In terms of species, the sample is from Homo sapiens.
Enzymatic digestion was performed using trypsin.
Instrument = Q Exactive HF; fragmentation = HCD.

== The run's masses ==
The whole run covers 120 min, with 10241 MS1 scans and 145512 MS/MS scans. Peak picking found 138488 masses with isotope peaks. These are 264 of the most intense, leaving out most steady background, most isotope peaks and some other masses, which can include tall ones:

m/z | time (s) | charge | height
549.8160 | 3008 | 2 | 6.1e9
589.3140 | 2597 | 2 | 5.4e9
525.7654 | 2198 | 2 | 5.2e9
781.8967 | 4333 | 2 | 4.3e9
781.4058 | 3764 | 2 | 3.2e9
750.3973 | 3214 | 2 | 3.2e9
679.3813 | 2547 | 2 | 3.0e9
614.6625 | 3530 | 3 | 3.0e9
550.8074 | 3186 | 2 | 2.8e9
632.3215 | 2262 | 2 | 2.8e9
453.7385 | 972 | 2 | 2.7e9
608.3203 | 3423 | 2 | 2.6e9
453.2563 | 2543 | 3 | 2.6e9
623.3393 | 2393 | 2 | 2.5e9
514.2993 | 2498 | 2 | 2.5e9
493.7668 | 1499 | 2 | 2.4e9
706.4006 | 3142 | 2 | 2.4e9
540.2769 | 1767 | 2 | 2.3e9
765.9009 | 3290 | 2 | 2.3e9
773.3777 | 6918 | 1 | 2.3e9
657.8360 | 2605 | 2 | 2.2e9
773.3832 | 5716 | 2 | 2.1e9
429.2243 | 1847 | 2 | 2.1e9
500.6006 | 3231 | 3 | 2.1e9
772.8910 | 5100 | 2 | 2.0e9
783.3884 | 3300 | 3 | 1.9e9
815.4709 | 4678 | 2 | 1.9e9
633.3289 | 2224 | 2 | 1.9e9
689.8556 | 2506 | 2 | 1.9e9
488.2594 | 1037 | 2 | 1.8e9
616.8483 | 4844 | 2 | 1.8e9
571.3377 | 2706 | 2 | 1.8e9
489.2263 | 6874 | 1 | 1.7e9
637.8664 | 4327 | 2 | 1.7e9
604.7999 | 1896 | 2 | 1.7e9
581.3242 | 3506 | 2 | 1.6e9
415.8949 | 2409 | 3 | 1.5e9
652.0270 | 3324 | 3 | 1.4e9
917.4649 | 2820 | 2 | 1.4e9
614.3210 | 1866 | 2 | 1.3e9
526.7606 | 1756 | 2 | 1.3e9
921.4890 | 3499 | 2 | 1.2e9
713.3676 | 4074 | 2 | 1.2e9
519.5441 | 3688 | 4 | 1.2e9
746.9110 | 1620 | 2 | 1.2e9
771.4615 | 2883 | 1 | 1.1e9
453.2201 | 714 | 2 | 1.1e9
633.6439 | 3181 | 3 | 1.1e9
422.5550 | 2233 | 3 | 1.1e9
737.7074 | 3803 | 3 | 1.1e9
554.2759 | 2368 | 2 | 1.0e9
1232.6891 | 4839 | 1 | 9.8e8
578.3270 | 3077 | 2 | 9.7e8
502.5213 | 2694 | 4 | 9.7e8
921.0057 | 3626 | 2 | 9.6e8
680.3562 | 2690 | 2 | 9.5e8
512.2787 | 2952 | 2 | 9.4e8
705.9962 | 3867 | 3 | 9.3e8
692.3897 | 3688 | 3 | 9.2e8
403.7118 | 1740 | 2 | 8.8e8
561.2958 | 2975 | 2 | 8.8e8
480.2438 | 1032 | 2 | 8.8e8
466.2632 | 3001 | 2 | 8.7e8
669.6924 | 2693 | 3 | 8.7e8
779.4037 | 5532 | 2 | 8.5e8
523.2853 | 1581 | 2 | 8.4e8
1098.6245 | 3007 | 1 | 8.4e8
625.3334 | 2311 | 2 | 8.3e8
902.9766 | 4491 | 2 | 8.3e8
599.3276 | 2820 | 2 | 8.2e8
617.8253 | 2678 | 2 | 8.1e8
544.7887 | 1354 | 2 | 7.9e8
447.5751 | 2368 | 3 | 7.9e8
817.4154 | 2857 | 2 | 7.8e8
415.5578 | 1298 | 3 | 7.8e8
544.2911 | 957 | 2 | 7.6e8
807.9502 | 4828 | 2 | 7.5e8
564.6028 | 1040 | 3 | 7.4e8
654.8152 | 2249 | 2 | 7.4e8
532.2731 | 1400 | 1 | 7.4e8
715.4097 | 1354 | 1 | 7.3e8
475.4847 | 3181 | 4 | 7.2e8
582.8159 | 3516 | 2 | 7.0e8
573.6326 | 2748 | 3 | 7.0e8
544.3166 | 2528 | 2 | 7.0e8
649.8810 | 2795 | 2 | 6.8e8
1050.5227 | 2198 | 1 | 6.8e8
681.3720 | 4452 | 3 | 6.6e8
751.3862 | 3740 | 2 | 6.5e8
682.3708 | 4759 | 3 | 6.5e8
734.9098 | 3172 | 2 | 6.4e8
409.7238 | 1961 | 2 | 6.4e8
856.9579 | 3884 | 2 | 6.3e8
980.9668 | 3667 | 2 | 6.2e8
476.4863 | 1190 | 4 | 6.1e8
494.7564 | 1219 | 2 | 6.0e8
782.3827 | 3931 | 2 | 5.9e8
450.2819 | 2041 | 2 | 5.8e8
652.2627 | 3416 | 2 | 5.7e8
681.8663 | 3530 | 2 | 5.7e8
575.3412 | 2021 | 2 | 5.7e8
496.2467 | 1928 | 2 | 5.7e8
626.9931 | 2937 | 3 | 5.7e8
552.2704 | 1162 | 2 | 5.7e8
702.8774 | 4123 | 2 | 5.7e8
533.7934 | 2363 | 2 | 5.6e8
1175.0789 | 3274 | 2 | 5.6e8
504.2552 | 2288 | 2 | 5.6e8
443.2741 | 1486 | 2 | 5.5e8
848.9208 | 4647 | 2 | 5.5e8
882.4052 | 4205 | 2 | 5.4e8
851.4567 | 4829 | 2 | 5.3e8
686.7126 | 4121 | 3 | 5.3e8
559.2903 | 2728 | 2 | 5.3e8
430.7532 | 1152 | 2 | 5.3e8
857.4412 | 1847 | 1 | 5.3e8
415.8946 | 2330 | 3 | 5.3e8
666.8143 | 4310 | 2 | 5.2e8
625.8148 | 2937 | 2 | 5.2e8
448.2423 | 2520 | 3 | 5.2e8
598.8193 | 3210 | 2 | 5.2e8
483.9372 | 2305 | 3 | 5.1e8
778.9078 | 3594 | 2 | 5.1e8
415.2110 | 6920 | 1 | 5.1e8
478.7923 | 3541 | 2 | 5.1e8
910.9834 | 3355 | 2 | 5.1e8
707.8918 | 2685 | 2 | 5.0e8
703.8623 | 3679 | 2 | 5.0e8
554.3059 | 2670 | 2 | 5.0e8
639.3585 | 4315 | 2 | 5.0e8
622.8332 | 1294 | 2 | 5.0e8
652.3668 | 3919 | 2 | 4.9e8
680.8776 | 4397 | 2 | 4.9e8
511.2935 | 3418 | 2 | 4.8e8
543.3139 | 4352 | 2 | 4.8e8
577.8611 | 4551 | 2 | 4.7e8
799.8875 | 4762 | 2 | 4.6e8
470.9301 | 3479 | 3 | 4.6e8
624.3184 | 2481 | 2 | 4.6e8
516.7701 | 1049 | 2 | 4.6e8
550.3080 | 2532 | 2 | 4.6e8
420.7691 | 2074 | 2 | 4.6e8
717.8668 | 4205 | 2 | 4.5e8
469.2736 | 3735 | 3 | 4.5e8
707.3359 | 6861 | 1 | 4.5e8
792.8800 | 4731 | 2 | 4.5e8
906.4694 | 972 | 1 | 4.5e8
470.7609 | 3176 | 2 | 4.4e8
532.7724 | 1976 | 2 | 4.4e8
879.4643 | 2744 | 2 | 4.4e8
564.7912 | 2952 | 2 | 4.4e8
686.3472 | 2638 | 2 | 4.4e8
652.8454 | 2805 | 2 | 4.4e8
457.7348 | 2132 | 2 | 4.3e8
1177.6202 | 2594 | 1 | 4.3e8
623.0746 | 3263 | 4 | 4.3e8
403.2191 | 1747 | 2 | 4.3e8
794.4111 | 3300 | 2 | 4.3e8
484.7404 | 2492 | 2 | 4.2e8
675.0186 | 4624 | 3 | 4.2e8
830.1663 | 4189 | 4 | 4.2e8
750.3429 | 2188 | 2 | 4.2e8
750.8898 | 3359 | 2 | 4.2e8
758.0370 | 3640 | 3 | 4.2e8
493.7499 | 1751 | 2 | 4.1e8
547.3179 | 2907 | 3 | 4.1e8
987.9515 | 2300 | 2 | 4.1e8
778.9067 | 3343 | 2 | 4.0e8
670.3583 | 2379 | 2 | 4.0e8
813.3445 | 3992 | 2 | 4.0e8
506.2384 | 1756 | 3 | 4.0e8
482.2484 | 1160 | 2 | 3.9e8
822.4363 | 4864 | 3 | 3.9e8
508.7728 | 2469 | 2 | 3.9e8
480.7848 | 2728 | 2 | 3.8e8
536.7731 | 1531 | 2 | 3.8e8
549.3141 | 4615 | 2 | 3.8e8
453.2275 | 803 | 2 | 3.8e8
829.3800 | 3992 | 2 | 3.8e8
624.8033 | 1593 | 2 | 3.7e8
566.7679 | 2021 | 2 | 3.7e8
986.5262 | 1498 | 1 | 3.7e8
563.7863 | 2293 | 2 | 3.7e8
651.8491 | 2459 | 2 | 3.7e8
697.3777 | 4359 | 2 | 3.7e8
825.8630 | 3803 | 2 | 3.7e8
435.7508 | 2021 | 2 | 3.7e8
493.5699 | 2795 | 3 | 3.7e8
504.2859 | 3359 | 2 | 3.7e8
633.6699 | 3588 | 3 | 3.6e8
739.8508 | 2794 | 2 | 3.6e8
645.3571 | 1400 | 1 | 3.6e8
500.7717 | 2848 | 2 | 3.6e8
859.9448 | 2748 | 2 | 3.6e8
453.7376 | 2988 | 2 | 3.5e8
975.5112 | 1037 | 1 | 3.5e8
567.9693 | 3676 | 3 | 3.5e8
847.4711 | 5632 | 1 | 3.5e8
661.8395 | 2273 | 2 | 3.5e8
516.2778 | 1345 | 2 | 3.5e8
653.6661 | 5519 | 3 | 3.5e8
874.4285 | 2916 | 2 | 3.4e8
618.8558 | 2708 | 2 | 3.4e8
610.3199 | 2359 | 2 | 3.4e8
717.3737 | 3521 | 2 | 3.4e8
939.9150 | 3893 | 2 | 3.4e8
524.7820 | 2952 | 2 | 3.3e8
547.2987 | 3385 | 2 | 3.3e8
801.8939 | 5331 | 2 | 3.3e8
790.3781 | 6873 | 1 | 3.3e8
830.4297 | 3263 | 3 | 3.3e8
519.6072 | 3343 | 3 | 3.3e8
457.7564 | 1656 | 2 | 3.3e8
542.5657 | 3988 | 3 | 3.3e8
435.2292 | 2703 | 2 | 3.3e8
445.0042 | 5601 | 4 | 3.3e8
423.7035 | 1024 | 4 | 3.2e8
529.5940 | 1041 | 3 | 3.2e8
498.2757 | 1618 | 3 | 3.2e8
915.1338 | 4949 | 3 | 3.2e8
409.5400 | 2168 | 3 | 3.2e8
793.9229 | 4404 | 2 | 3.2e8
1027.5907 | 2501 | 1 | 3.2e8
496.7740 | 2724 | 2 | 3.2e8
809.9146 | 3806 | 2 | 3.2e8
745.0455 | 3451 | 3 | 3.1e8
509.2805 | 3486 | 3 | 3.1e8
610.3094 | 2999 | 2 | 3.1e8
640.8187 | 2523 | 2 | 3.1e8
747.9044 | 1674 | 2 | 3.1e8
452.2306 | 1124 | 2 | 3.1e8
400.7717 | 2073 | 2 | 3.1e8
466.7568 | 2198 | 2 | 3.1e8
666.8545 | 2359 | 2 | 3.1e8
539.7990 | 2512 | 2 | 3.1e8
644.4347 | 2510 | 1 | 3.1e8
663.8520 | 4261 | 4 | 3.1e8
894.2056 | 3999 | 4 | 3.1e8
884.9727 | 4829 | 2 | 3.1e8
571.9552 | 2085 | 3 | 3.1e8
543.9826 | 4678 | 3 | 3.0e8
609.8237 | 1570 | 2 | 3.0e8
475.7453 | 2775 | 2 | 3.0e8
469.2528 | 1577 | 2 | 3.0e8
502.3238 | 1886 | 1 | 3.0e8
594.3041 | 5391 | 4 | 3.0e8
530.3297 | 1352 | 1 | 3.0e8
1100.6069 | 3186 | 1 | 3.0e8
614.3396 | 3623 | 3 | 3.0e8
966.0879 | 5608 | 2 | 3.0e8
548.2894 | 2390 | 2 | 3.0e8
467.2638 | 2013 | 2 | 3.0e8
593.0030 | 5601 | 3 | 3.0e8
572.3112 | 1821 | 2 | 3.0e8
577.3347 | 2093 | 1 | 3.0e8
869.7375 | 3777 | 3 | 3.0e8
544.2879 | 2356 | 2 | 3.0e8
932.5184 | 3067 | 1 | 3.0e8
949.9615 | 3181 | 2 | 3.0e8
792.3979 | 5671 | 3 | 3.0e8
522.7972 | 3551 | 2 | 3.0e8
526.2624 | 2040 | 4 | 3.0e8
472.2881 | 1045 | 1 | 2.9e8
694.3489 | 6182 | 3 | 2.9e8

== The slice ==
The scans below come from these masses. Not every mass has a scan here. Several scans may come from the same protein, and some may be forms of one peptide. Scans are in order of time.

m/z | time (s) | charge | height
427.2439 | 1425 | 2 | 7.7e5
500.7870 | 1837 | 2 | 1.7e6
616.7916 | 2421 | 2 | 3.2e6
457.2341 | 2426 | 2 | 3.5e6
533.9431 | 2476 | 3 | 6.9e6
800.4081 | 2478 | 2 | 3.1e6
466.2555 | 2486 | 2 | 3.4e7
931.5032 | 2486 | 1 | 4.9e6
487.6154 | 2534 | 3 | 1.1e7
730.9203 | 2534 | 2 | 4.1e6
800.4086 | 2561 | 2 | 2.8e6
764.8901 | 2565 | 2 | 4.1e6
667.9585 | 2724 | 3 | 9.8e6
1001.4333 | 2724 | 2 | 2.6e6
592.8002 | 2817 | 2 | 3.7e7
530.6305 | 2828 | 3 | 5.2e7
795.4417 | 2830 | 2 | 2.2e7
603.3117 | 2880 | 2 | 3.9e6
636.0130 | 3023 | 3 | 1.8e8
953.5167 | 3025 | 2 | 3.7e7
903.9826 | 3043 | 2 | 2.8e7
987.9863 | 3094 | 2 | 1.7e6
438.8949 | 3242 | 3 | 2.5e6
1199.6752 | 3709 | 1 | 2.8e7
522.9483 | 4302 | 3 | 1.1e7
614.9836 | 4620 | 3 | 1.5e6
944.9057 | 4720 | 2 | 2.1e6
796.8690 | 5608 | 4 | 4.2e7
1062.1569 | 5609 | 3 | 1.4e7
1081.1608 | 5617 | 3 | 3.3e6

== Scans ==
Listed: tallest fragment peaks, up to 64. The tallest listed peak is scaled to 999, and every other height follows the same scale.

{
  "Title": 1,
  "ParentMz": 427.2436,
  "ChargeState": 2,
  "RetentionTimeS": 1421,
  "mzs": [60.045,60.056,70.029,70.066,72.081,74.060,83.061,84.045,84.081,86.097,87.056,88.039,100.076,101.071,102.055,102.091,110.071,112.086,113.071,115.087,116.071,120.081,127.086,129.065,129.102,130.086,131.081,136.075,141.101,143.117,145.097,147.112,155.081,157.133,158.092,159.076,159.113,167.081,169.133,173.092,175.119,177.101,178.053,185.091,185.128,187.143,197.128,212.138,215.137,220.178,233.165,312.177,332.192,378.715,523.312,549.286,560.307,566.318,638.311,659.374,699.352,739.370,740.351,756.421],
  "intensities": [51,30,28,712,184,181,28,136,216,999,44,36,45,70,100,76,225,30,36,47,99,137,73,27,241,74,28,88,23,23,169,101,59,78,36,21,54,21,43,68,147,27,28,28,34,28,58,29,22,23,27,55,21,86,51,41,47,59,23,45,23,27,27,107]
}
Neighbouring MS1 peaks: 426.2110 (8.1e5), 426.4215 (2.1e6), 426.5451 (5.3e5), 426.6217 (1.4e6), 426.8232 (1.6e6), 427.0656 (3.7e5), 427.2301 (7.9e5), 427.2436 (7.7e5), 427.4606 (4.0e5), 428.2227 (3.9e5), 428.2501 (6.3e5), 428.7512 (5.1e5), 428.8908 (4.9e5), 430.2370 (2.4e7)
Fragment assignments: 70.066: imm(P), 72.081: imm(V), 84.045: imm(E-H2O), 84.081: imm(K-NH3), 87.056: imm(N), 102.055: imm(E), 129.102: y1-H2O, 130.086: y1-NH3, 147.112: y1, 177.101: b2-H2O, 332.192: y3, 378.715: y7 2+, 560.307: y5, 659.374: y6, 756.421: y7
Leading candidate: PPVVENAK
Chance of being right: 80%
Close rivals: none

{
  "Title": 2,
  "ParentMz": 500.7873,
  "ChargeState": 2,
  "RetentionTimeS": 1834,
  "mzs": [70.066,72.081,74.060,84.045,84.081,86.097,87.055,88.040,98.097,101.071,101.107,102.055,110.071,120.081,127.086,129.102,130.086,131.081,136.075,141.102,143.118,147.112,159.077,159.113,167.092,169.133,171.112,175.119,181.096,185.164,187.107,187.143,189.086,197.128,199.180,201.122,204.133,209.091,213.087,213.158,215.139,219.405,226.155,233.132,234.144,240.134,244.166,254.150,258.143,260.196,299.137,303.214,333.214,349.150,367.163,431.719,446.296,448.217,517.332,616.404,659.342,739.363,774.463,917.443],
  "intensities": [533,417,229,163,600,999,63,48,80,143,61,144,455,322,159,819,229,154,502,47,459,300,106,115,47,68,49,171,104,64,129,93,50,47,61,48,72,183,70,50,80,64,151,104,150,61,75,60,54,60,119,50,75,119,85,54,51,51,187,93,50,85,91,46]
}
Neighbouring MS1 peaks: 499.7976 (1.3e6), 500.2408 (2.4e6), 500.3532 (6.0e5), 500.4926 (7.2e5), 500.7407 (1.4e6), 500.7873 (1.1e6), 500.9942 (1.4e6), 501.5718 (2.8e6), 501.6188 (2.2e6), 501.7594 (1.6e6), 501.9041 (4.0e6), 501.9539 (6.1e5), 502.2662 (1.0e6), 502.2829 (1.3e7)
Fragment assignments: 70.066: imm(P), 72.081: imm(V), 74.060: imm(T), 84.045: imm(E-H2O), 84.081: imm(K-NH3), 86.097: imm(L/I), 101.107: imm(K), 102.055: a1, 129.102: y1-H2O, 130.086: y1-NH3, 147.112: y1, 209.091: b2-H2O, 234.144: y2, 240.134: internal GTV-H2O, 258.143: internal GTV, 333.214: y3, 367.163: b4-H2O, 446.296: y4, 517.332: y5, 616.404: y6, 774.463: y8
Leading candidate: EPGTVALVSK
Chance of being right: 99%
Close rivals: none

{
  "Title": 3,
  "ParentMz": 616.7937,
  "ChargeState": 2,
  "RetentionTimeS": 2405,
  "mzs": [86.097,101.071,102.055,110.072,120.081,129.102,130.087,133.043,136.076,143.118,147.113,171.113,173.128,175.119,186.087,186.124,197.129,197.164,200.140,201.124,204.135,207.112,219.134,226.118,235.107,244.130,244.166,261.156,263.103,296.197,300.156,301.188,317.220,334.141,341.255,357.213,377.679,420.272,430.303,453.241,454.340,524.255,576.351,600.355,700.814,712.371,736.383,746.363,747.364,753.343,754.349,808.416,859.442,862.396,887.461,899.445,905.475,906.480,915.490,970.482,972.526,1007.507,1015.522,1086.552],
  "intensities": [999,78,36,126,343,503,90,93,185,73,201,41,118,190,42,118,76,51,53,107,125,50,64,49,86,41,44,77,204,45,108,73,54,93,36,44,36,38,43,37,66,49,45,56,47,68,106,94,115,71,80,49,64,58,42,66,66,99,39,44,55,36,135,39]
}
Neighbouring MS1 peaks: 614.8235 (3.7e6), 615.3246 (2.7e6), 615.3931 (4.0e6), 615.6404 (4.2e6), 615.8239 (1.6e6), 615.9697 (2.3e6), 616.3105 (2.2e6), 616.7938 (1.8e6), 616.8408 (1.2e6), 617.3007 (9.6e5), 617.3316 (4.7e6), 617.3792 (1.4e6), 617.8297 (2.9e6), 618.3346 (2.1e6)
Fragment assignments: 120.081: imm(F), 129.102: y1-H2O, 130.087: y1-NH3, 133.043: imm(C(cam)), 136.076: imm(Y), 147.113: y1, 235.107: a2, 244.166: y2, 263.103: b2, 334.141: b3, 576.351: y4, 736.383: y5, 899.445: y6, 970.482: y7
Leading candidate: FDAYC[Carbamidomethyl]FK[Carbamidomethyl]PK
Chance of being right: 70%
Close rivals: none

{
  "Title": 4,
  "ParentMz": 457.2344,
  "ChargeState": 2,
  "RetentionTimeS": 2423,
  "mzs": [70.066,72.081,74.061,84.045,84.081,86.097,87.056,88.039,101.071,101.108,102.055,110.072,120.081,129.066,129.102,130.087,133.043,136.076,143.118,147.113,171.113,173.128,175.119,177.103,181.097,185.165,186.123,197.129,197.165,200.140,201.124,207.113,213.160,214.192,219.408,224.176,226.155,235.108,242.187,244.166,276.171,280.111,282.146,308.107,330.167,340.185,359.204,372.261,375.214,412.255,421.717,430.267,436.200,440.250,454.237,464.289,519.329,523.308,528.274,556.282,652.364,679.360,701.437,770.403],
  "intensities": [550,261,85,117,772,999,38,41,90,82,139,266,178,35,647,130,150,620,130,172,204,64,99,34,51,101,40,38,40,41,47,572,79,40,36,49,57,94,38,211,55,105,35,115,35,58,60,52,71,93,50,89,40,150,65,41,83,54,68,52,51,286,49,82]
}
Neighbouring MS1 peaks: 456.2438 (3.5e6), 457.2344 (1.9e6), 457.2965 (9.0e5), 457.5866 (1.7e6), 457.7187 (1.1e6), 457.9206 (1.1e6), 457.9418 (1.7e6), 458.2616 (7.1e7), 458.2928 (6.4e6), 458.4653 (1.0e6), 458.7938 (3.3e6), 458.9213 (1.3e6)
Fragment assignments: 70.066: imm(P), 84.081: imm(K-NH3), 101.108: imm(K), 120.081: imm(F), 129.102: y1-H2O, 130.087: y1-NH3, 133.043: imm(C(cam)), 136.076: imm(Y), 147.113: y1, 207.113: a2, 226.155: y2-H2O, 235.108: b2, 244.166: y2, 340.185: y5 2+, 372.261: y3, 421.717: y6 2+, 436.200: internal C[Carbamidomethyl]FK, 519.329: y4, 679.360: y5
Leading candidate: AYC[Carbamidomethyl]FKPK
Chance of being right: 99%
Close rivals: none

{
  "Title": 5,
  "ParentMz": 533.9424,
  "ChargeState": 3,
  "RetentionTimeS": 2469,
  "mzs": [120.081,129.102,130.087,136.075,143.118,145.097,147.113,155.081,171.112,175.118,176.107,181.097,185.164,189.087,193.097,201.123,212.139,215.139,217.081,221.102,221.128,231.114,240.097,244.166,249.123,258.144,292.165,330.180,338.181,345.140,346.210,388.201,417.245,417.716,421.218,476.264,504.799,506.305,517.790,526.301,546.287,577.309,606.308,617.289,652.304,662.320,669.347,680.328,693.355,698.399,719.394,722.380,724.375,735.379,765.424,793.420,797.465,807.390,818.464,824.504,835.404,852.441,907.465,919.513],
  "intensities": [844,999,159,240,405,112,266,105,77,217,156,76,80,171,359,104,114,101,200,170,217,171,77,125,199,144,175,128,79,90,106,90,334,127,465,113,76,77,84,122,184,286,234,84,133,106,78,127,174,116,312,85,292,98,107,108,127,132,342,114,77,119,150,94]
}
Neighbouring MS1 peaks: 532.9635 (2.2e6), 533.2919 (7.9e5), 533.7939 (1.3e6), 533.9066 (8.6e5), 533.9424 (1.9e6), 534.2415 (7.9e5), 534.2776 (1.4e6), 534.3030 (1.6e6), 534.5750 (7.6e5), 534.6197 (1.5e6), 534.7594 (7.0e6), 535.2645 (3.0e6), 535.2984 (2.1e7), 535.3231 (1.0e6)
Fragment assignments: 120.081: imm(F), 129.102: y1-H2O, 130.087: y1-NH3, 136.075: imm(Y), 145.097: a2, 147.113: y1, 155.081: b2-H2O, 258.144: y2-NH3, 338.181: y6-H2O 2+, 346.210: y3, 417.245: y4, 421.218: internal RYT, 546.287: y5, 662.320: b6-H2O, 680.328: b6, 693.355: y6, 765.424: a7, 793.420: b7, 807.390: y7, 907.465: b8
Leading candidate: ATSRYTLNFEAAQK
Chance of being right: 99%
Close rivals: none

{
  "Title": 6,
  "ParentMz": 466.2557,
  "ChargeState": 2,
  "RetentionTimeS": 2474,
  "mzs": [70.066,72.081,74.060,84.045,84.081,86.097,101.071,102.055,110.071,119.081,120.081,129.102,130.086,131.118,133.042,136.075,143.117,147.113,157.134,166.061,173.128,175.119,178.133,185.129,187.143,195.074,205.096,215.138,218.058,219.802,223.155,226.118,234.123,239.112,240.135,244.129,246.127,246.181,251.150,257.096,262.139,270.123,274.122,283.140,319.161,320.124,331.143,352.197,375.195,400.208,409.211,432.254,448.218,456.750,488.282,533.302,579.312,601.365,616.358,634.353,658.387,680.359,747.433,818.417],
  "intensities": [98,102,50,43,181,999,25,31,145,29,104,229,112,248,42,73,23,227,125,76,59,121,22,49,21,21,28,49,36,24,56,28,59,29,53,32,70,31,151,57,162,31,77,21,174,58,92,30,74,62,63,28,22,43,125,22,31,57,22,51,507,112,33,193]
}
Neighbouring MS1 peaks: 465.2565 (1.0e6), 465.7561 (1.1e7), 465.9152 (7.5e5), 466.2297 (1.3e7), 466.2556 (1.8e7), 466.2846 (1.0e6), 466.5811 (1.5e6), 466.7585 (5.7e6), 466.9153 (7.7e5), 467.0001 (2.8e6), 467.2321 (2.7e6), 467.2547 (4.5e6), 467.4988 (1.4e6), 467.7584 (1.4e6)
Fragment assignments: 84.045: imm(E-H2O), 86.097: imm(L/I), 102.055: imm(E), 133.042: imm(C(cam)), 175.119: y1, 246.127: a2, 274.122: b2, 331.143: b3, 375.195: y3, 488.282: y4, 601.365: y5, 658.387: y6, 818.417: y7
Leading candidate: LC[Carbamidomethyl]GLLAER
Chance of being right: 99%
Close rivals: none

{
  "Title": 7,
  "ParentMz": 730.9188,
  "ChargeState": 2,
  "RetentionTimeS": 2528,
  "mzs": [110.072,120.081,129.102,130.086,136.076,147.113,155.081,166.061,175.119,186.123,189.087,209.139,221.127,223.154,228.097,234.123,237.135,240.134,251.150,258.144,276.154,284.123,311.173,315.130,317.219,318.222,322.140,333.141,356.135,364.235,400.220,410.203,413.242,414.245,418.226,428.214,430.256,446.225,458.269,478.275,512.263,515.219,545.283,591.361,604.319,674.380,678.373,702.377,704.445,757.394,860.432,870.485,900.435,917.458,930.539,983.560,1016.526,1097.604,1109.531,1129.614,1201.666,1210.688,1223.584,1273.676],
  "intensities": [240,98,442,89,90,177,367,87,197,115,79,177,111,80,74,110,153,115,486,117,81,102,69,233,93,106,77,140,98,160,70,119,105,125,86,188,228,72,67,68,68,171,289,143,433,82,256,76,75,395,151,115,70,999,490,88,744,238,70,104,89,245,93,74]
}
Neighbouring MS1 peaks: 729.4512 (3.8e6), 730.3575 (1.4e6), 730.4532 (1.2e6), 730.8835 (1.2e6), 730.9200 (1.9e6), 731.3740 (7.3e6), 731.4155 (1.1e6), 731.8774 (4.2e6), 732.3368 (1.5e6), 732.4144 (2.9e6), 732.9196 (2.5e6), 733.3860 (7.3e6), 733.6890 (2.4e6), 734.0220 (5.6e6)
Fragment assignments: 110.072: imm(H), 175.119: y1, 223.154: a2, 251.150: b2, 364.235: b3, 458.269: b8 2+, 478.275: b4, 591.361: b5, 674.380: y11 2+, 704.445: b6, 757.394: y6, 870.485: y7, 983.560: y8, 1097.604: y9, 1210.688: y10
Leading candidate: LHINLIPNKQDR
Chance of being right: 99%
Close rivals: none

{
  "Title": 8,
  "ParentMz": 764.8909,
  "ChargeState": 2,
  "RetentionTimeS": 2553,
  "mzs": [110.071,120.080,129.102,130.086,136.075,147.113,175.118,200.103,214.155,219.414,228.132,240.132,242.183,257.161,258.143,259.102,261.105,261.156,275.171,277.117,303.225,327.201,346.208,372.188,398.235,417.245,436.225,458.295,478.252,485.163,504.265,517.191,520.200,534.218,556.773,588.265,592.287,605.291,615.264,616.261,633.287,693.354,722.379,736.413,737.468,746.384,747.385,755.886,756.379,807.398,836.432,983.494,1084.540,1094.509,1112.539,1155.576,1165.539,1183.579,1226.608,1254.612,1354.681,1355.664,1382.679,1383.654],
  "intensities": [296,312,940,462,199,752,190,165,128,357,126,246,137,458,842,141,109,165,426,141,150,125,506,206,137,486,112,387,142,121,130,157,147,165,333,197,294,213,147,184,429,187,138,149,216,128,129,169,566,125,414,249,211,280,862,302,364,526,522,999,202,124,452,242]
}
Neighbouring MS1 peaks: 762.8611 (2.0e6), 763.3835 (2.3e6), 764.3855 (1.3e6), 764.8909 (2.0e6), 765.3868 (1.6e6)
Compared with scan 5, this peptide measures about 71.04 Da lighter. Recurring here: scan 5's y1, y3, y4, y6 and y7. Shifted by that mass: scan 5's b7 to 722.379 (b6 here), b8 to 836.432 (b7 here).
Fragment assignments: 120.080: imm(F), 129.102: y1-H2O, 130.086: y1-NH3, 136.075: imm(Y), 147.113: y1, 200.103: internal AQ, 228.132: internal LN, 257.161: y2-H2O, 258.143: y2-NH3, 275.171: y2, 277.117: internal FE, 346.208: y3, 417.245: y4, 556.773: b9 2+, 592.287: b10 2+, 693.354: y6, 722.379: b6, 755.886: prec-H2O 2+, 756.379: prec-NH3 2+, 807.398: y7, 836.432: b7, 983.494: b8, 1084.540: a9, 1112.539: b9, 1155.576: a10, 1183.579: b10, 1226.608: a11, 1254.612: b11, 1354.681: a12, 1382.679: b12
Leading candidate: TSRYTLNFEAAQK
Chance of being right: 99%
Close rivals: none

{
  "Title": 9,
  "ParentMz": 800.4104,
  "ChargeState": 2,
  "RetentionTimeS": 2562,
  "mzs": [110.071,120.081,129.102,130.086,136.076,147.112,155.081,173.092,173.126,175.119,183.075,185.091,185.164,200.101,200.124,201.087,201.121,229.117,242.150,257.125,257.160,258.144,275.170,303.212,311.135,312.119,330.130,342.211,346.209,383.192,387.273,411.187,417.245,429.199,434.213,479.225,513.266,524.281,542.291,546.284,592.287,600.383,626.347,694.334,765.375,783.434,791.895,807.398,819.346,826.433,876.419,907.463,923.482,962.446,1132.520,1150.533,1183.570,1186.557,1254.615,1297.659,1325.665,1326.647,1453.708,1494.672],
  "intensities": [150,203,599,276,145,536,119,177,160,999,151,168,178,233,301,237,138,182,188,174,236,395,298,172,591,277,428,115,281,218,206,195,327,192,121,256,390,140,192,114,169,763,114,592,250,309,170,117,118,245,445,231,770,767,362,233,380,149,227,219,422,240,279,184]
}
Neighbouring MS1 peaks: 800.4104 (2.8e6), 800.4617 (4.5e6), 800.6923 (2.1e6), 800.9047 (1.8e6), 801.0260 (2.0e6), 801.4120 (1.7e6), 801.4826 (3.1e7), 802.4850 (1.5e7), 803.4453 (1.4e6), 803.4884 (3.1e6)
The same neutral mass as scan 5, at another charge, but 2 min later. Shared peaks include scan 5's b8, y1, y3, y4, y5 and y7.
Fragment assignments: 120.081: imm(F), 129.102: y1-H2O, 130.086: y1-NH3, 136.076: imm(Y), 147.112: y1, 155.081: b2-H2O, 173.092: b2, 257.160: y2-H2O, 258.144: y2-NH3, 275.170: y2, 346.209: y3, 417.245: y4, 546.284: y5, 592.287: b10 2+, 791.895: prec-NH3 2+, 807.398: y7, 907.463: b8, 1183.570: b10, 1254.615: b11, 1453.708: b13
Leading candidate: ATSRYTLNFEAAQK
Chance of being right: 99%
Close rivals: none

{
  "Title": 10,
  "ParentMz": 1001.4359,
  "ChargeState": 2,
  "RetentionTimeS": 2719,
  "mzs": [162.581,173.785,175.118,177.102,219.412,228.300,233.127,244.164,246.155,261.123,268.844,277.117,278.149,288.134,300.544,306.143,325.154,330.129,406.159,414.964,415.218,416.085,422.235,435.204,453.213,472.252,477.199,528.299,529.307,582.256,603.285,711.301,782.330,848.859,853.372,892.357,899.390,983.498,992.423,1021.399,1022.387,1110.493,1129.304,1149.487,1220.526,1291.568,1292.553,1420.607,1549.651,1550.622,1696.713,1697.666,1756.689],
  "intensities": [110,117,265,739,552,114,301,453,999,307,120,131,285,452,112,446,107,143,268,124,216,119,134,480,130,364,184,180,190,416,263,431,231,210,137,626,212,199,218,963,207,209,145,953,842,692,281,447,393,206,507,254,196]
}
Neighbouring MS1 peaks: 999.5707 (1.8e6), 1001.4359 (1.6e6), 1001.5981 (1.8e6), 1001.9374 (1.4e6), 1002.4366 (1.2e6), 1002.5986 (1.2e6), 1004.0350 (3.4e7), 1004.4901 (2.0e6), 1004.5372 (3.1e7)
Fragment assignments: 175.118: y1, 177.102: a1, 246.155: y2, 277.117: internal FE, 278.149: a2, 288.134: b2-H2O, 306.143: b2, 330.129: internal EEA, 406.159: internal FEE, 435.204: b3-H2O, 453.213: b3, 477.199: internal FEEA, 582.256: b4, 603.285: y5, 711.301: b5, 782.330: b6, 848.859: y14 2+, 853.372: b7, 892.357: y7, 899.390: y15 2+, 992.423: prec-H2O 2+, 1021.399: y8, 1110.493: b9, 1149.487: y9, 1220.526: y10, 1291.568: y11, 1420.607: y12, 1549.651: y13, 1696.713: y14, 1756.689: b14
Leading candidate: [Carbamidomethyl]-FTFEEAAKEC[Carbamidomethyl]ENQDAR
Chance of being right: 90%
Close rivals: none

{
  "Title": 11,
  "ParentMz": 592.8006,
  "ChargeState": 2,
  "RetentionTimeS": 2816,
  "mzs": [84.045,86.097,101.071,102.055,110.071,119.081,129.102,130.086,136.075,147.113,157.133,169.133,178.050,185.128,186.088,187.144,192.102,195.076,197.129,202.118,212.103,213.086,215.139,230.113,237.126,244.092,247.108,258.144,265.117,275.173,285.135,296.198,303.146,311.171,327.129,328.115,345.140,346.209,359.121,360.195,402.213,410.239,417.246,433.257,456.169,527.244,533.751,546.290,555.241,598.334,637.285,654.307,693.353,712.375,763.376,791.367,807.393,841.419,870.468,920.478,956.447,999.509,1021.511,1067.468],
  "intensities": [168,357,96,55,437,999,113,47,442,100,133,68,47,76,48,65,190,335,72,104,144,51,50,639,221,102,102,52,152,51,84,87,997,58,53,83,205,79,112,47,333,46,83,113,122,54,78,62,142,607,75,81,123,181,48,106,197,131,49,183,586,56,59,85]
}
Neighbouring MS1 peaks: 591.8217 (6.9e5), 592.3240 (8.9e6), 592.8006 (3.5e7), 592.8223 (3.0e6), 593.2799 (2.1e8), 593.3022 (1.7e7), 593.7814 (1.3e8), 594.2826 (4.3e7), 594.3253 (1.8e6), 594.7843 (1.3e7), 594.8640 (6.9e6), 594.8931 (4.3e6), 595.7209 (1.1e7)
Against scan 8, the neutral mass is about 344.18 Da lighter. Shared peaks include that scan's y1, y2, y3, y4, y6 and y7.
Fragment assignments: 84.045: imm(E-H2O), 86.097: imm(L/I), 101.071: imm(Q), 102.055: imm(E), 129.102: y1-H2O, 130.086: y1-NH3, 136.075: imm(Y), 147.113: y1, 237.126: a2, 247.108: b2-H2O, 258.144: y2-NH3, 265.117: b2, 275.173: y2, 346.209: y3, 360.195: b3-H2O, 417.246: y4, 546.290: y5, 693.353: y6, 807.393: y7, 920.478: y8, 1021.511: y9
Leading candidate: YTLNFEAAQK
Chance of being right: 99%
Close rivals: none

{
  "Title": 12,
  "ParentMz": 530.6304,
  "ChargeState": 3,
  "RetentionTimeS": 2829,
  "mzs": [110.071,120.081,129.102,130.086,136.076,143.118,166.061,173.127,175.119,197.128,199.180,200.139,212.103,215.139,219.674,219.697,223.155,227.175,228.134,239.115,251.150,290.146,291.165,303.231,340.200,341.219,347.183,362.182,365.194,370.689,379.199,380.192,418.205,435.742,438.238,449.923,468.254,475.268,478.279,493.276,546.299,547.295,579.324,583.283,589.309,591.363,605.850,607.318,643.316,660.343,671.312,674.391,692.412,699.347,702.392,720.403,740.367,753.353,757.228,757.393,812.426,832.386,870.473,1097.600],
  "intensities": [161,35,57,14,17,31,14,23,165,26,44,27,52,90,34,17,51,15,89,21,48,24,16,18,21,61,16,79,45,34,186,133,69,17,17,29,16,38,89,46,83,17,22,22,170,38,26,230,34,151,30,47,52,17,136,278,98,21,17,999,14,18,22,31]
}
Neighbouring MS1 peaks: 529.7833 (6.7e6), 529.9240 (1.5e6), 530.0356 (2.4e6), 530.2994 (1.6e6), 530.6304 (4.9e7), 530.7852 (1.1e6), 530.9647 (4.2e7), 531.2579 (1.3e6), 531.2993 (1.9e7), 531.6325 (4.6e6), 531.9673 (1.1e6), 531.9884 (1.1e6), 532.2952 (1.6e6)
Against scan 7, the neutral mass is about 129.05 Da heavier. Recurring here: scan 7's y1, y6, y7 and y9. Moved by the same mass: scan 7's b2 to 380.192 (b3 here), b3 to 493.276 (b4 here), b4 to 607.318 (b5 here), b5 to 720.403 (b6 here).
Fragment assignments: 110.071: imm(H), 175.119: y1, 199.180: internal LI-CO, 200.139: internal IN-CO, 212.103: internal PN, 215.139: a2, 223.155: internal LH-CO, 227.175: internal LI, 228.134: internal IN, 251.150: internal LH, 290.146: y2, 340.200: internal PNK, 341.219: internal INL, 362.182: b3-H2O, 365.194: internal HIN, 370.689: y6-NH3 2+, 379.199: y6 2+, 380.192: b3, 418.205: y3, 435.742: y7 2+, 449.923: y11 3+, 468.254: internal PNKQ, 475.268: b4-H2O, 478.279: internal LHIN, 493.276: b4, 546.299: y4, 579.324: a5, 583.283: internal PNKQD, 589.309: b5-H2O, 605.850: y10 2+, 607.318: b5, 643.316: y5-NH3, 660.343: y5, 692.412: a6, 702.392: b6-H2O, 720.403: b6, 740.367: y6-NH3, 757.393: y6, 870.473: y7, 1097.600: y9
Leading candidate: ELHINLIPNKQDR
Chance of being right: 99%
Close rivals: none

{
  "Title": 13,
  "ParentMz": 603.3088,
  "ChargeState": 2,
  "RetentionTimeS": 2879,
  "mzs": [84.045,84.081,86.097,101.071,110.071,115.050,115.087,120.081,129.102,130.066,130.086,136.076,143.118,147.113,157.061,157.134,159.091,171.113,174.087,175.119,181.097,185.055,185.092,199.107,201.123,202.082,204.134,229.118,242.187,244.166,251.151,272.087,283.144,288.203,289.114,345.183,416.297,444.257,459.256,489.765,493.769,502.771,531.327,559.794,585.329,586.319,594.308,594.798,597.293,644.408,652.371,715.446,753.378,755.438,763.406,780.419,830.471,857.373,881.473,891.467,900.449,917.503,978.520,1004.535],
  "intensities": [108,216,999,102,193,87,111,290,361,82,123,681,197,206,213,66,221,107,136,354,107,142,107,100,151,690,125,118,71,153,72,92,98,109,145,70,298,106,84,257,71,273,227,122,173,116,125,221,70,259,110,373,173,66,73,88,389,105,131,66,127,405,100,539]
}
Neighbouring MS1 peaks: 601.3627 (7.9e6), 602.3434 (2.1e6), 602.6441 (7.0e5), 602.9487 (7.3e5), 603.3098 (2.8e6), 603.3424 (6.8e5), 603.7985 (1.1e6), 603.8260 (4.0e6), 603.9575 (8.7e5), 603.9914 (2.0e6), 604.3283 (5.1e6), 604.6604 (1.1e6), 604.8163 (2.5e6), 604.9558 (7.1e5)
Fragment assignments: 84.081: imm(K-NH3), 86.097: imm(L/I), 174.087: a2, 175.119: y1, 185.055: b2-NH3, 201.123: internal LD-CO, 202.082: b2, 229.118: internal LD, 242.187: internal KI, 272.087: b3-NH3, 288.203: y2, 289.114: b3, 416.297: y3, 459.256: y8 2+, 493.769: y9-H2O 2+, 502.771: y9 2+, 531.327: y4, 559.794: y10 2+, 594.308: prec-H2O 2+, 594.798: prec-NH3 2+, 644.408: y5, 715.446: y6, 830.471: y7, 917.503: y8, 1004.535: y9
Leading candidate: SNSSDALDKIR
Chance of being right: 99%
Close rivals: none

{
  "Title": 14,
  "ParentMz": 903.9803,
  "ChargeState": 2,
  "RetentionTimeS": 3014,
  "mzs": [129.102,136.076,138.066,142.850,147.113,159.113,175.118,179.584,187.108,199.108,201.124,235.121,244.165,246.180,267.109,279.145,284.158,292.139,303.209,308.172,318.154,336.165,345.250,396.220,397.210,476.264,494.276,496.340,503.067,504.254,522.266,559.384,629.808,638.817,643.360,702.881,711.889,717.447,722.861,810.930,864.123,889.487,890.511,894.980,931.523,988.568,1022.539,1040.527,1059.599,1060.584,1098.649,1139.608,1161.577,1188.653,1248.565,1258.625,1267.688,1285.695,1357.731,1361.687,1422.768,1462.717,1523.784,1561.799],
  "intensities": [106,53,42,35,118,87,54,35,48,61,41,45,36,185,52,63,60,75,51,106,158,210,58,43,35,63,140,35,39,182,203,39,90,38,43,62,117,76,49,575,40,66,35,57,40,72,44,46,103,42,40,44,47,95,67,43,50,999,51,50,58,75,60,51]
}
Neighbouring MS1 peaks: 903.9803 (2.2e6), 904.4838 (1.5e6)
Fragment assignments: 129.102: y1-H2O, 147.113: y1, 159.113: a2, 187.108: b2, 199.108: internal PT, 201.124: internal SL, 235.121: internal HP, 246.180: y2, 284.158: b3, 318.154: internal PTH-H2O, 336.165: internal PTH, 345.250: y3, 397.210: internal PEAV, 494.276: a5, 504.254: b5-H2O, 522.266: b5, 559.384: y5, 643.360: y13 2+, 702.881: y14-H2O 2+, 711.889: y14 2+, 717.447: y7, 722.861: b15-H2O 2+, 810.930: y16 2+, 889.487: y9, 894.980: prec-H2O 2+, 988.568: y10, 1059.599: y11, 1188.653: y12, 1248.565: b13, 1267.688: y13-H2O, 1285.695: y13, 1361.687: b14, 1422.768: y14, 1462.717: b15, 1523.784: y15, 1561.799: b16
Leading candidate: SVPTHPEAVGDASLTVVK
Chance of being right: 99%
Close rivals: none

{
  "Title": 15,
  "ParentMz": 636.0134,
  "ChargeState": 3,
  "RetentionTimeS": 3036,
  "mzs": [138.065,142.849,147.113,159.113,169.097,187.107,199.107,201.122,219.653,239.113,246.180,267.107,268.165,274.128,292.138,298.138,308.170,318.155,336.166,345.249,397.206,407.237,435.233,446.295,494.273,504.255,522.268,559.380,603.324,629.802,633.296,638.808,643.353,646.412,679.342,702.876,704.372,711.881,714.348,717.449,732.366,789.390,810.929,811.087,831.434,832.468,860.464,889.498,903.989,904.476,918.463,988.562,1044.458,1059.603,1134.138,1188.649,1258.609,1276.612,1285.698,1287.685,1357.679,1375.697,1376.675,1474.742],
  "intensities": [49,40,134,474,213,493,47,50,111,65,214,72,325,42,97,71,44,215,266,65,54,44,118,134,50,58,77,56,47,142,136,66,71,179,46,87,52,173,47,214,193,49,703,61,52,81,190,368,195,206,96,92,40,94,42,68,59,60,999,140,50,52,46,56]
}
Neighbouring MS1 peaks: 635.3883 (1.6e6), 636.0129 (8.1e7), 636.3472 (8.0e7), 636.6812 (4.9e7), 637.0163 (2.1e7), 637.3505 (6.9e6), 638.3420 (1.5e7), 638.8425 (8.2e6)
Against scan 14, the neutral mass is about 99.07 Da heavier. Recurring here: scan 14's y9, y10, y11, y12, y13, y13 2+, y14 2+ and y16 2+.
Fragment assignments: 147.113: y1, 159.113: a2, 169.097: b2-H2O, 187.107: b2, 199.107: internal PT, 201.122: internal SL, 239.113: internal TH, 246.180: y2, 268.165: b3-H2O, 298.138: internal PEA, 318.155: internal PTH-H2O, 336.166: internal PTH, 345.249: y3, 397.206: internal PEAV, 435.233: internal VPTH, 446.295: y4, 559.380: y5, 603.324: b6-H2O, 633.296: internal PTHPEA, 643.353: y13 2+, 646.412: y6, 702.876: y14-H2O 2+, 711.881: y14 2+, 717.449: y7, 810.929: y16 2+, 832.468: y8, 860.464: y17 2+, 889.498: y9, 903.989: y18 2+, 918.463: b9, 988.562: y10, 1059.603: y11, 1188.649: y12, 1285.698: y13
Leading candidate: VSVPTHPEAVGDASLTVVK
Chance of being right: 99%
Close rivals: none

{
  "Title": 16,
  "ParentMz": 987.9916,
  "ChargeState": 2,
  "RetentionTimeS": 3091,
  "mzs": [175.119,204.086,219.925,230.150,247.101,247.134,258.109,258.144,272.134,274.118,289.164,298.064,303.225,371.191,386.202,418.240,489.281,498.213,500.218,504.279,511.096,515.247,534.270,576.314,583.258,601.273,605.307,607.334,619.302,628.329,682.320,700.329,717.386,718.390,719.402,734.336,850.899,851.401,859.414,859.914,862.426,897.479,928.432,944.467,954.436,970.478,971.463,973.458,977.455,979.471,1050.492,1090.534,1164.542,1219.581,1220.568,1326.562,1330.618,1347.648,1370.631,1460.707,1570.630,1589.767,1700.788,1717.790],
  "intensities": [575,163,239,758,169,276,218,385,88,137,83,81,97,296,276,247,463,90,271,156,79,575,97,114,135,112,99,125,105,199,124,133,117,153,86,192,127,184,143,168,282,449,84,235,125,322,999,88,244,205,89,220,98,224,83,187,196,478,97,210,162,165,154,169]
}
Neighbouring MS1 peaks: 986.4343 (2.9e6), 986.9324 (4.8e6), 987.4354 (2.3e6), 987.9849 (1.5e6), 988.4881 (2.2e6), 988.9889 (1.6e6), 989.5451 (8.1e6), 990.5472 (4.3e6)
Fragment assignments: 175.119: y1, 230.150: a2, 258.109: internal QE, 258.144: b2, 371.191: internal IQE, 386.202: b3, 498.213: b4-NH3, 504.279: y4, 515.247: b4, 619.302: y5, 628.329: b5, 734.336: y6, 850.899: y14-NH3 2+, 851.401: y14-NH3 2+ isotope, 859.414: y14 2+, 859.914: y14 2+ isotope, 862.426: y7, 977.455: y8, 979.471: prec-NH3 2+, 1090.534: y9, 1219.581: y10, 1330.618: y11-NH3, 1347.648: y11, 1460.707: y12, 1589.767: y13, 1700.788: y14-NH3
Leading candidate: [Carbamidomethyl]-SIQEIQELDKDDESLR
Chance of being right: 65%
Close rivals: none

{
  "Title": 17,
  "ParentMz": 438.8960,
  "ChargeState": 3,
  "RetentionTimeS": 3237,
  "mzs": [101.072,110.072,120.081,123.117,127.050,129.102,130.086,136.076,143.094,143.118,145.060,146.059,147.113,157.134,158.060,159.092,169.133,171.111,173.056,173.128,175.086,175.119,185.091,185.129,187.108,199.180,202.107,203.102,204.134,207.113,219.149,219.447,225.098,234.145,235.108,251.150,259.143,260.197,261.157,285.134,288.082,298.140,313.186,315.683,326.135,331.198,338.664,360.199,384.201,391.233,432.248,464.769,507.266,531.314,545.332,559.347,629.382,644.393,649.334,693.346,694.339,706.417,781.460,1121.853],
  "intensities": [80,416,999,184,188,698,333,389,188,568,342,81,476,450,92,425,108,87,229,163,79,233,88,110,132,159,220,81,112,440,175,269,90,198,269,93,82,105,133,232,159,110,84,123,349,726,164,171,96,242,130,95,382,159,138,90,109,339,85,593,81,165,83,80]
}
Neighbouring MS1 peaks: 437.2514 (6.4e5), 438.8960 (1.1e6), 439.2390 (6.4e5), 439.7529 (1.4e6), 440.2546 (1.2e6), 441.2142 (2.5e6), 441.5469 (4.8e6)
Fragment assignments: 110.072: imm(H), 120.081: imm(F), 129.102: y1-H2O, 130.086: y1-NH3, 145.060: a2, 147.113: y1, 173.056: b2, 234.145: y2, 288.082: b3, 313.186: y3-H2O, 331.198: y3, 384.201: internal VFH, 391.233: y7 2+, 464.769: y8 2+, 531.314: y5, 644.393: y6, 781.460: y7
Leading candidate: DGDVFHLTVPSK
Chance of being right: 99%
Close rivals: none

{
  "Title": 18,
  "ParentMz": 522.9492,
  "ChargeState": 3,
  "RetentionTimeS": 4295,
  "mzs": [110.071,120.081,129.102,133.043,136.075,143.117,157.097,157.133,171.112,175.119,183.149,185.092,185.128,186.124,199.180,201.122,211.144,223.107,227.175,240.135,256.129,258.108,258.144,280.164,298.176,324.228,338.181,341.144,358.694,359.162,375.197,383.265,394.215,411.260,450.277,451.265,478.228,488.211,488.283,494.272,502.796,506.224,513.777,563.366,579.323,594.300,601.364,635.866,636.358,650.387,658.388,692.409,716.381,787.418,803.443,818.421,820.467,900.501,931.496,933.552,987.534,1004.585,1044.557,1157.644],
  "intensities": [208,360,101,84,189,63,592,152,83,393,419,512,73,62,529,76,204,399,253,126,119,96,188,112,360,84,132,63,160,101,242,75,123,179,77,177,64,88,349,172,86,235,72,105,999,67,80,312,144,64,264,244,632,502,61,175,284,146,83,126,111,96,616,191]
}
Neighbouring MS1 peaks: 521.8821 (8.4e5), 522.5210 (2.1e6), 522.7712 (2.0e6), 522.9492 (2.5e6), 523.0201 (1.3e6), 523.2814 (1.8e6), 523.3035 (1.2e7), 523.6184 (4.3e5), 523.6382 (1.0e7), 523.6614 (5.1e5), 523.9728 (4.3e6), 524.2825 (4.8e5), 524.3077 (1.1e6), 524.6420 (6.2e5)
Relative to scan 6, this peptide measures about 635.33 Da heavier. Recurring here: scan 6's y1, y3, y4, y5, y6 and y7.
Fragment assignments: 133.043: imm(C(cam)), 136.075: imm(Y), 175.119: y1, 375.197: y3, 488.283: y4, 506.224: b4-NH3, 601.364: y5, 658.388: y6, 818.421: y7, 931.496: y8
Leading candidate: [Carbamidomethyl]-SYSKLLC[Carbamidomethyl]GLLAER
Chance of being right: 70%
Close rivals: none

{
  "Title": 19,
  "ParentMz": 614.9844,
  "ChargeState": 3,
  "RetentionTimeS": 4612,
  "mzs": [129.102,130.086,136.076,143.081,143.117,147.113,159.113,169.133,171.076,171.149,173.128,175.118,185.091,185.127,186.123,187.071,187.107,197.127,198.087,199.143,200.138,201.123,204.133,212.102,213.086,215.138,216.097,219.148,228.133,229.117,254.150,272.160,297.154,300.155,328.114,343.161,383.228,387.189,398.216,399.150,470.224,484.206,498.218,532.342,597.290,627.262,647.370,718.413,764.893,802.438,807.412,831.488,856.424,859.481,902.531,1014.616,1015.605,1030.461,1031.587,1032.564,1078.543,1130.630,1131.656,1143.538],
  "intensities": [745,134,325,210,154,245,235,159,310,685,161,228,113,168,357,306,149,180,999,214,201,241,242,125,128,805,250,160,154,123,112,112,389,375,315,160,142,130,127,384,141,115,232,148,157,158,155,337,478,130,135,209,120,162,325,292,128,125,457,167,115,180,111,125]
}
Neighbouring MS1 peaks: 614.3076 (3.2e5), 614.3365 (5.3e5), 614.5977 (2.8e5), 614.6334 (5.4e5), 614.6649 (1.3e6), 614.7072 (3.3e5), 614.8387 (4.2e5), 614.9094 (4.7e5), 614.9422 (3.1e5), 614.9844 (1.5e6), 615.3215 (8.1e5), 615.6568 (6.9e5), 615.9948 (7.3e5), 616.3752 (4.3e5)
Fragment assignments: 129.102: y1-H2O, 130.086: y1-NH3, 147.113: y1, 198.087: b2-H2O, 216.097: b2, 297.154: b3-H2O, 300.155: internal AVE, 328.114: internal PDD, 387.189: internal LADS, 399.150: internal PDDA, 498.218: internal PDDAV, 532.342: y5, 627.262: internal PDDAVE, 647.370: y6, 718.413: y7, 764.893: y15 2+, 831.488: y8, 856.424: y17-NH3 2+, 902.531: y9, 1031.587: y10, 1130.630: y11
Leading candidate: [Carbamidomethyl]-GTVPDDAVEALADSLGKK
Chance of being right: 70%
Close rivals: none

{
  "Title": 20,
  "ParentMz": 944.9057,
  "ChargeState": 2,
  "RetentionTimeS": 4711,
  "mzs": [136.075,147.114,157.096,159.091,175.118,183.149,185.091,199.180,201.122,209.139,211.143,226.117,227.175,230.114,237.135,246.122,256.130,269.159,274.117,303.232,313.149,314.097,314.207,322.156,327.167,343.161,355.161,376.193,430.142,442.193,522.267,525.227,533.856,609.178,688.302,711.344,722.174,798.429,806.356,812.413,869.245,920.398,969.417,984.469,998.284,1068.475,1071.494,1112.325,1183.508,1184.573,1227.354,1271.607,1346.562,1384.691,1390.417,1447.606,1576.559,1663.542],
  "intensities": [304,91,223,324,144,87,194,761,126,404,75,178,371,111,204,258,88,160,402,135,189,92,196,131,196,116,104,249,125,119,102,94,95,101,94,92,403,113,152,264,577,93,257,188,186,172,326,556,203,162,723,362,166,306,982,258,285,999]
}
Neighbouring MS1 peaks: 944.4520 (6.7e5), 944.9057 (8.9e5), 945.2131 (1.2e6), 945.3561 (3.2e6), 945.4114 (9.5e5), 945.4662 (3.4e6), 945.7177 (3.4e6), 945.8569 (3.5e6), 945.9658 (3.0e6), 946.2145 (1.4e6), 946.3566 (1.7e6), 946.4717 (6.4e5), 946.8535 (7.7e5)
Fragment assignments: 136.075: imm(Y), 157.096: a2, 185.091: b2, 269.159: y2, 313.149: b3, 442.193: b4, 525.227: b5-H2O, 688.302: b6-H2O, 806.356: y6, 920.398: b8, 969.417: y7, 1068.475: y8, 1183.508: y9, 1346.562: y10, 1447.606: y11
Leading candidate: SPQETYDVYC[Carbamidomethyl]YVDHL
Chance of being right: 99%
Close rivals: none

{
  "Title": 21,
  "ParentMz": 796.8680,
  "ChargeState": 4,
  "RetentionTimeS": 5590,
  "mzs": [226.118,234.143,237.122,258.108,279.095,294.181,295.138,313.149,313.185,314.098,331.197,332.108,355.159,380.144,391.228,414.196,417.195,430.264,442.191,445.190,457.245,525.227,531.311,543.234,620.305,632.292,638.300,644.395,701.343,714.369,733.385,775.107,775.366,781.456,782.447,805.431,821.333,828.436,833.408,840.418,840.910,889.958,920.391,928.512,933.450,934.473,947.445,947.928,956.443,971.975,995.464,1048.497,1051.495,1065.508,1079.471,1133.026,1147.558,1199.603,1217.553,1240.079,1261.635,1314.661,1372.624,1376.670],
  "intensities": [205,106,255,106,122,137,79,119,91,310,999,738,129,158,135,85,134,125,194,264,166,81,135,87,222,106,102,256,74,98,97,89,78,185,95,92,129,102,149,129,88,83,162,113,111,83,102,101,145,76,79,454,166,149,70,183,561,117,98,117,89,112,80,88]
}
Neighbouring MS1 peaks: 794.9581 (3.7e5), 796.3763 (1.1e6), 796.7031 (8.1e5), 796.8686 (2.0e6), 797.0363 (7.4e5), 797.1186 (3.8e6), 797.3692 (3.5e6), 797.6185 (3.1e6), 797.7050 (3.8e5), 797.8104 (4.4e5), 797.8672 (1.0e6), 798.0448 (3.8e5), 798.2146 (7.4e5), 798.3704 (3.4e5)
Against scan 20, this peptide measures about 1295.65 Da heavier. Shared peaks include that scan's b3, b4 and b8.
Fragment assignments: 234.143: y2, 295.138: b3-H2O, 313.149: b3, 313.185: y3-H2O, 331.197: y3, 355.159: internal PQE, 380.144: internal TYD, 391.228: y7 2+, 414.196: a4, 430.264: y4, 442.191: b4, 525.227: b5-H2O, 531.311: y5, 543.234: b5, 644.395: y6, 701.343: y18 3+, 714.369: y13 2+, 775.107: y26 4+, 781.456: y7, 821.333: b7, 840.418: y15 2+, 889.958: y16 2+, 920.391: b8, 928.512: y8, 1051.495: y18 2+, 1133.026: y19 2+, 1240.079: y21 2+, 1314.661: y12
Leading candidate: SPQETYDVYC[Carbamidomethyl]YVDHLDGDVFHLTVPSK
Chance of being right: 99%
Close rivals: none

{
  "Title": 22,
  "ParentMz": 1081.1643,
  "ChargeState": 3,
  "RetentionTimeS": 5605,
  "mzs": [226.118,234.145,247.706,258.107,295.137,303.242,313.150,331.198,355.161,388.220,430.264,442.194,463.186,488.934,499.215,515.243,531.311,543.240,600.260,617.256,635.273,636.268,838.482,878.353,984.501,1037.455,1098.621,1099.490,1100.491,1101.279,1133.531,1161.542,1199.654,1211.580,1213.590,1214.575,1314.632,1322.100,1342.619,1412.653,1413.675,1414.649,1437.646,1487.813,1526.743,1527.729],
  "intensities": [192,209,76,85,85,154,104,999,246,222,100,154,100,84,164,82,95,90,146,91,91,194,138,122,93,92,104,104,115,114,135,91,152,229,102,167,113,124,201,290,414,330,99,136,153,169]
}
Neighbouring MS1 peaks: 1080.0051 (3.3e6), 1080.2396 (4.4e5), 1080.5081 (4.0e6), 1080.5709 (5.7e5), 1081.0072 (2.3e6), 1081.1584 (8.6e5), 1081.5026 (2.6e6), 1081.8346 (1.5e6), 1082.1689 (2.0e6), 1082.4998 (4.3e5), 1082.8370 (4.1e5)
Fragment assignments: 234.145: y2, 295.137: b3-H2O, 313.150: b3, 331.198: y3, 355.161: internal PQE, 430.264: y4, 442.194: b4, 515.243: a5, 531.311: y5, 543.240: b5, 838.482: y7, 1161.542: y19 2+, 1199.654: y10
Leading candidate: SPQETYDVYC[Carbamidomethyl]YVDHLDGDVFH[Carbamidomethyl]LTVPSK
Chance of being right: 20%
Close rivals: SPQETYDVYC[Carbamidomethyl]YVDH[Carbamidomethyl]LDGDVFHLTVPSK (prob. 10%)

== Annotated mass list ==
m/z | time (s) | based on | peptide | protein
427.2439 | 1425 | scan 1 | PPVVENAK (uncertain) | VCAN, if the peptide is right
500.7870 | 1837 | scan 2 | EPGTVALVSK | GRPEL1
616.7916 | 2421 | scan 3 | FDAYC[Carbamidomethyl]FK[Carbamidomethyl]PK (uncertain) | VCAN, if the peptide is right
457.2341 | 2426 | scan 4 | AYC[Carbamidomethyl]FKPK | VCAN
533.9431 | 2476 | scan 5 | ATSRYTLNFEAAQK | VCAN
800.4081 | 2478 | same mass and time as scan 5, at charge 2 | ATSRYTLNFEAAQK | VCAN
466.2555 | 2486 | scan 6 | LC[Carbamidomethyl]GLLAER | MIF
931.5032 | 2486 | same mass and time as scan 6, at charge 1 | LC[Carbamidomethyl]GLLAER | MIF
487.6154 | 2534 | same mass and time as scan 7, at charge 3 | LHINLIPNKQDR | HSP90AA1
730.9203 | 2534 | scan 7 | LHINLIPNKQDR | HSP90AA1
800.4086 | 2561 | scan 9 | ATSRYTLNFEAAQK | VCAN
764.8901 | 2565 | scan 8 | TSRYTLNFEAAQK | VCAN
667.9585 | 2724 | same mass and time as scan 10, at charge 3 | [Carbamidomethyl]-FTFEEAAKEC[Carbamidomethyl]ENQDAR | VCAN
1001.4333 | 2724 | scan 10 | [Carbamidomethyl]-FTFEEAAKEC[Carbamidomethyl]ENQDAR | VCAN
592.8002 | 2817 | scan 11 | YTLNFEAAQK | VCAN
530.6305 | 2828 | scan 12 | ELHINLIPNKQDR | HSP90AA1
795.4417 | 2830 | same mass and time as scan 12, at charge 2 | ELHINLIPNKQDR | HSP90AA1
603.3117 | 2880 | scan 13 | SNSSDALDKIR | HSP90AA1
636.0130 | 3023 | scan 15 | VSVPTHPEAVGDASLTVVK | VCAN
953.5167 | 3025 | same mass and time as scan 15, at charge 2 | VSVPTHPEAVGDASLTVVK | VCAN
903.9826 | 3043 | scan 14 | SVPTHPEAVGDASLTVVK | VCAN
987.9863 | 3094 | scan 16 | [Carbamidomethyl]-SIQEIQELDKDDESLR (uncertain) | ARHGDIA, if the peptide is right
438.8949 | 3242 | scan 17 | DGDVFHLTVPSK | VCAN
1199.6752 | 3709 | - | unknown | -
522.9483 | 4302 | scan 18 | [Carbamidomethyl]-SYSKLLC[Carbamidomethyl]GLLAER (uncertain) | MIF, if the peptide is right
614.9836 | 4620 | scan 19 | [Carbamidomethyl]-GTVPDDAVEALADSLGKK (uncertain) | CAST, if the peptide is right
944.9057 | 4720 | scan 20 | SPQETYDVYC[Carbamidomethyl]YVDHL | VCAN
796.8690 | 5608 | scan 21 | SPQETYDVYC[Carbamidomethyl]YVDHLDGDVFHLTVPSK | VCAN
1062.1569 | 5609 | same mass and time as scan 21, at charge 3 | SPQETYDVYC[Carbamidomethyl]YVDHLDGDVFHLTVPSK | VCAN
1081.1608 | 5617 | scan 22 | SPQETYDVYC[Carbamidomethyl]YVDHLDGDVFH[Carbamidomethyl]LTVPSK (only a guess) | VCAN, if the peptide is right

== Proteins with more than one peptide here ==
- Scans 4, 5, 8, 9, 10, 11, 14, 15, 17, 20 and 21: 10 peptides of Versican core protein (VCAN, P13611). These scans cover residues 101-119, 157-170, 234-276 and 343-349 of its 3396 residues. Scans 1, 3 and 22 may belong here too.
- Scans 7, 12 and 13: 3 peptides of Heat shock protein HSP 90-alpha (HSP90AA1, P07900). These scans cover residues 50-60 and 75-87 of its 732 residues.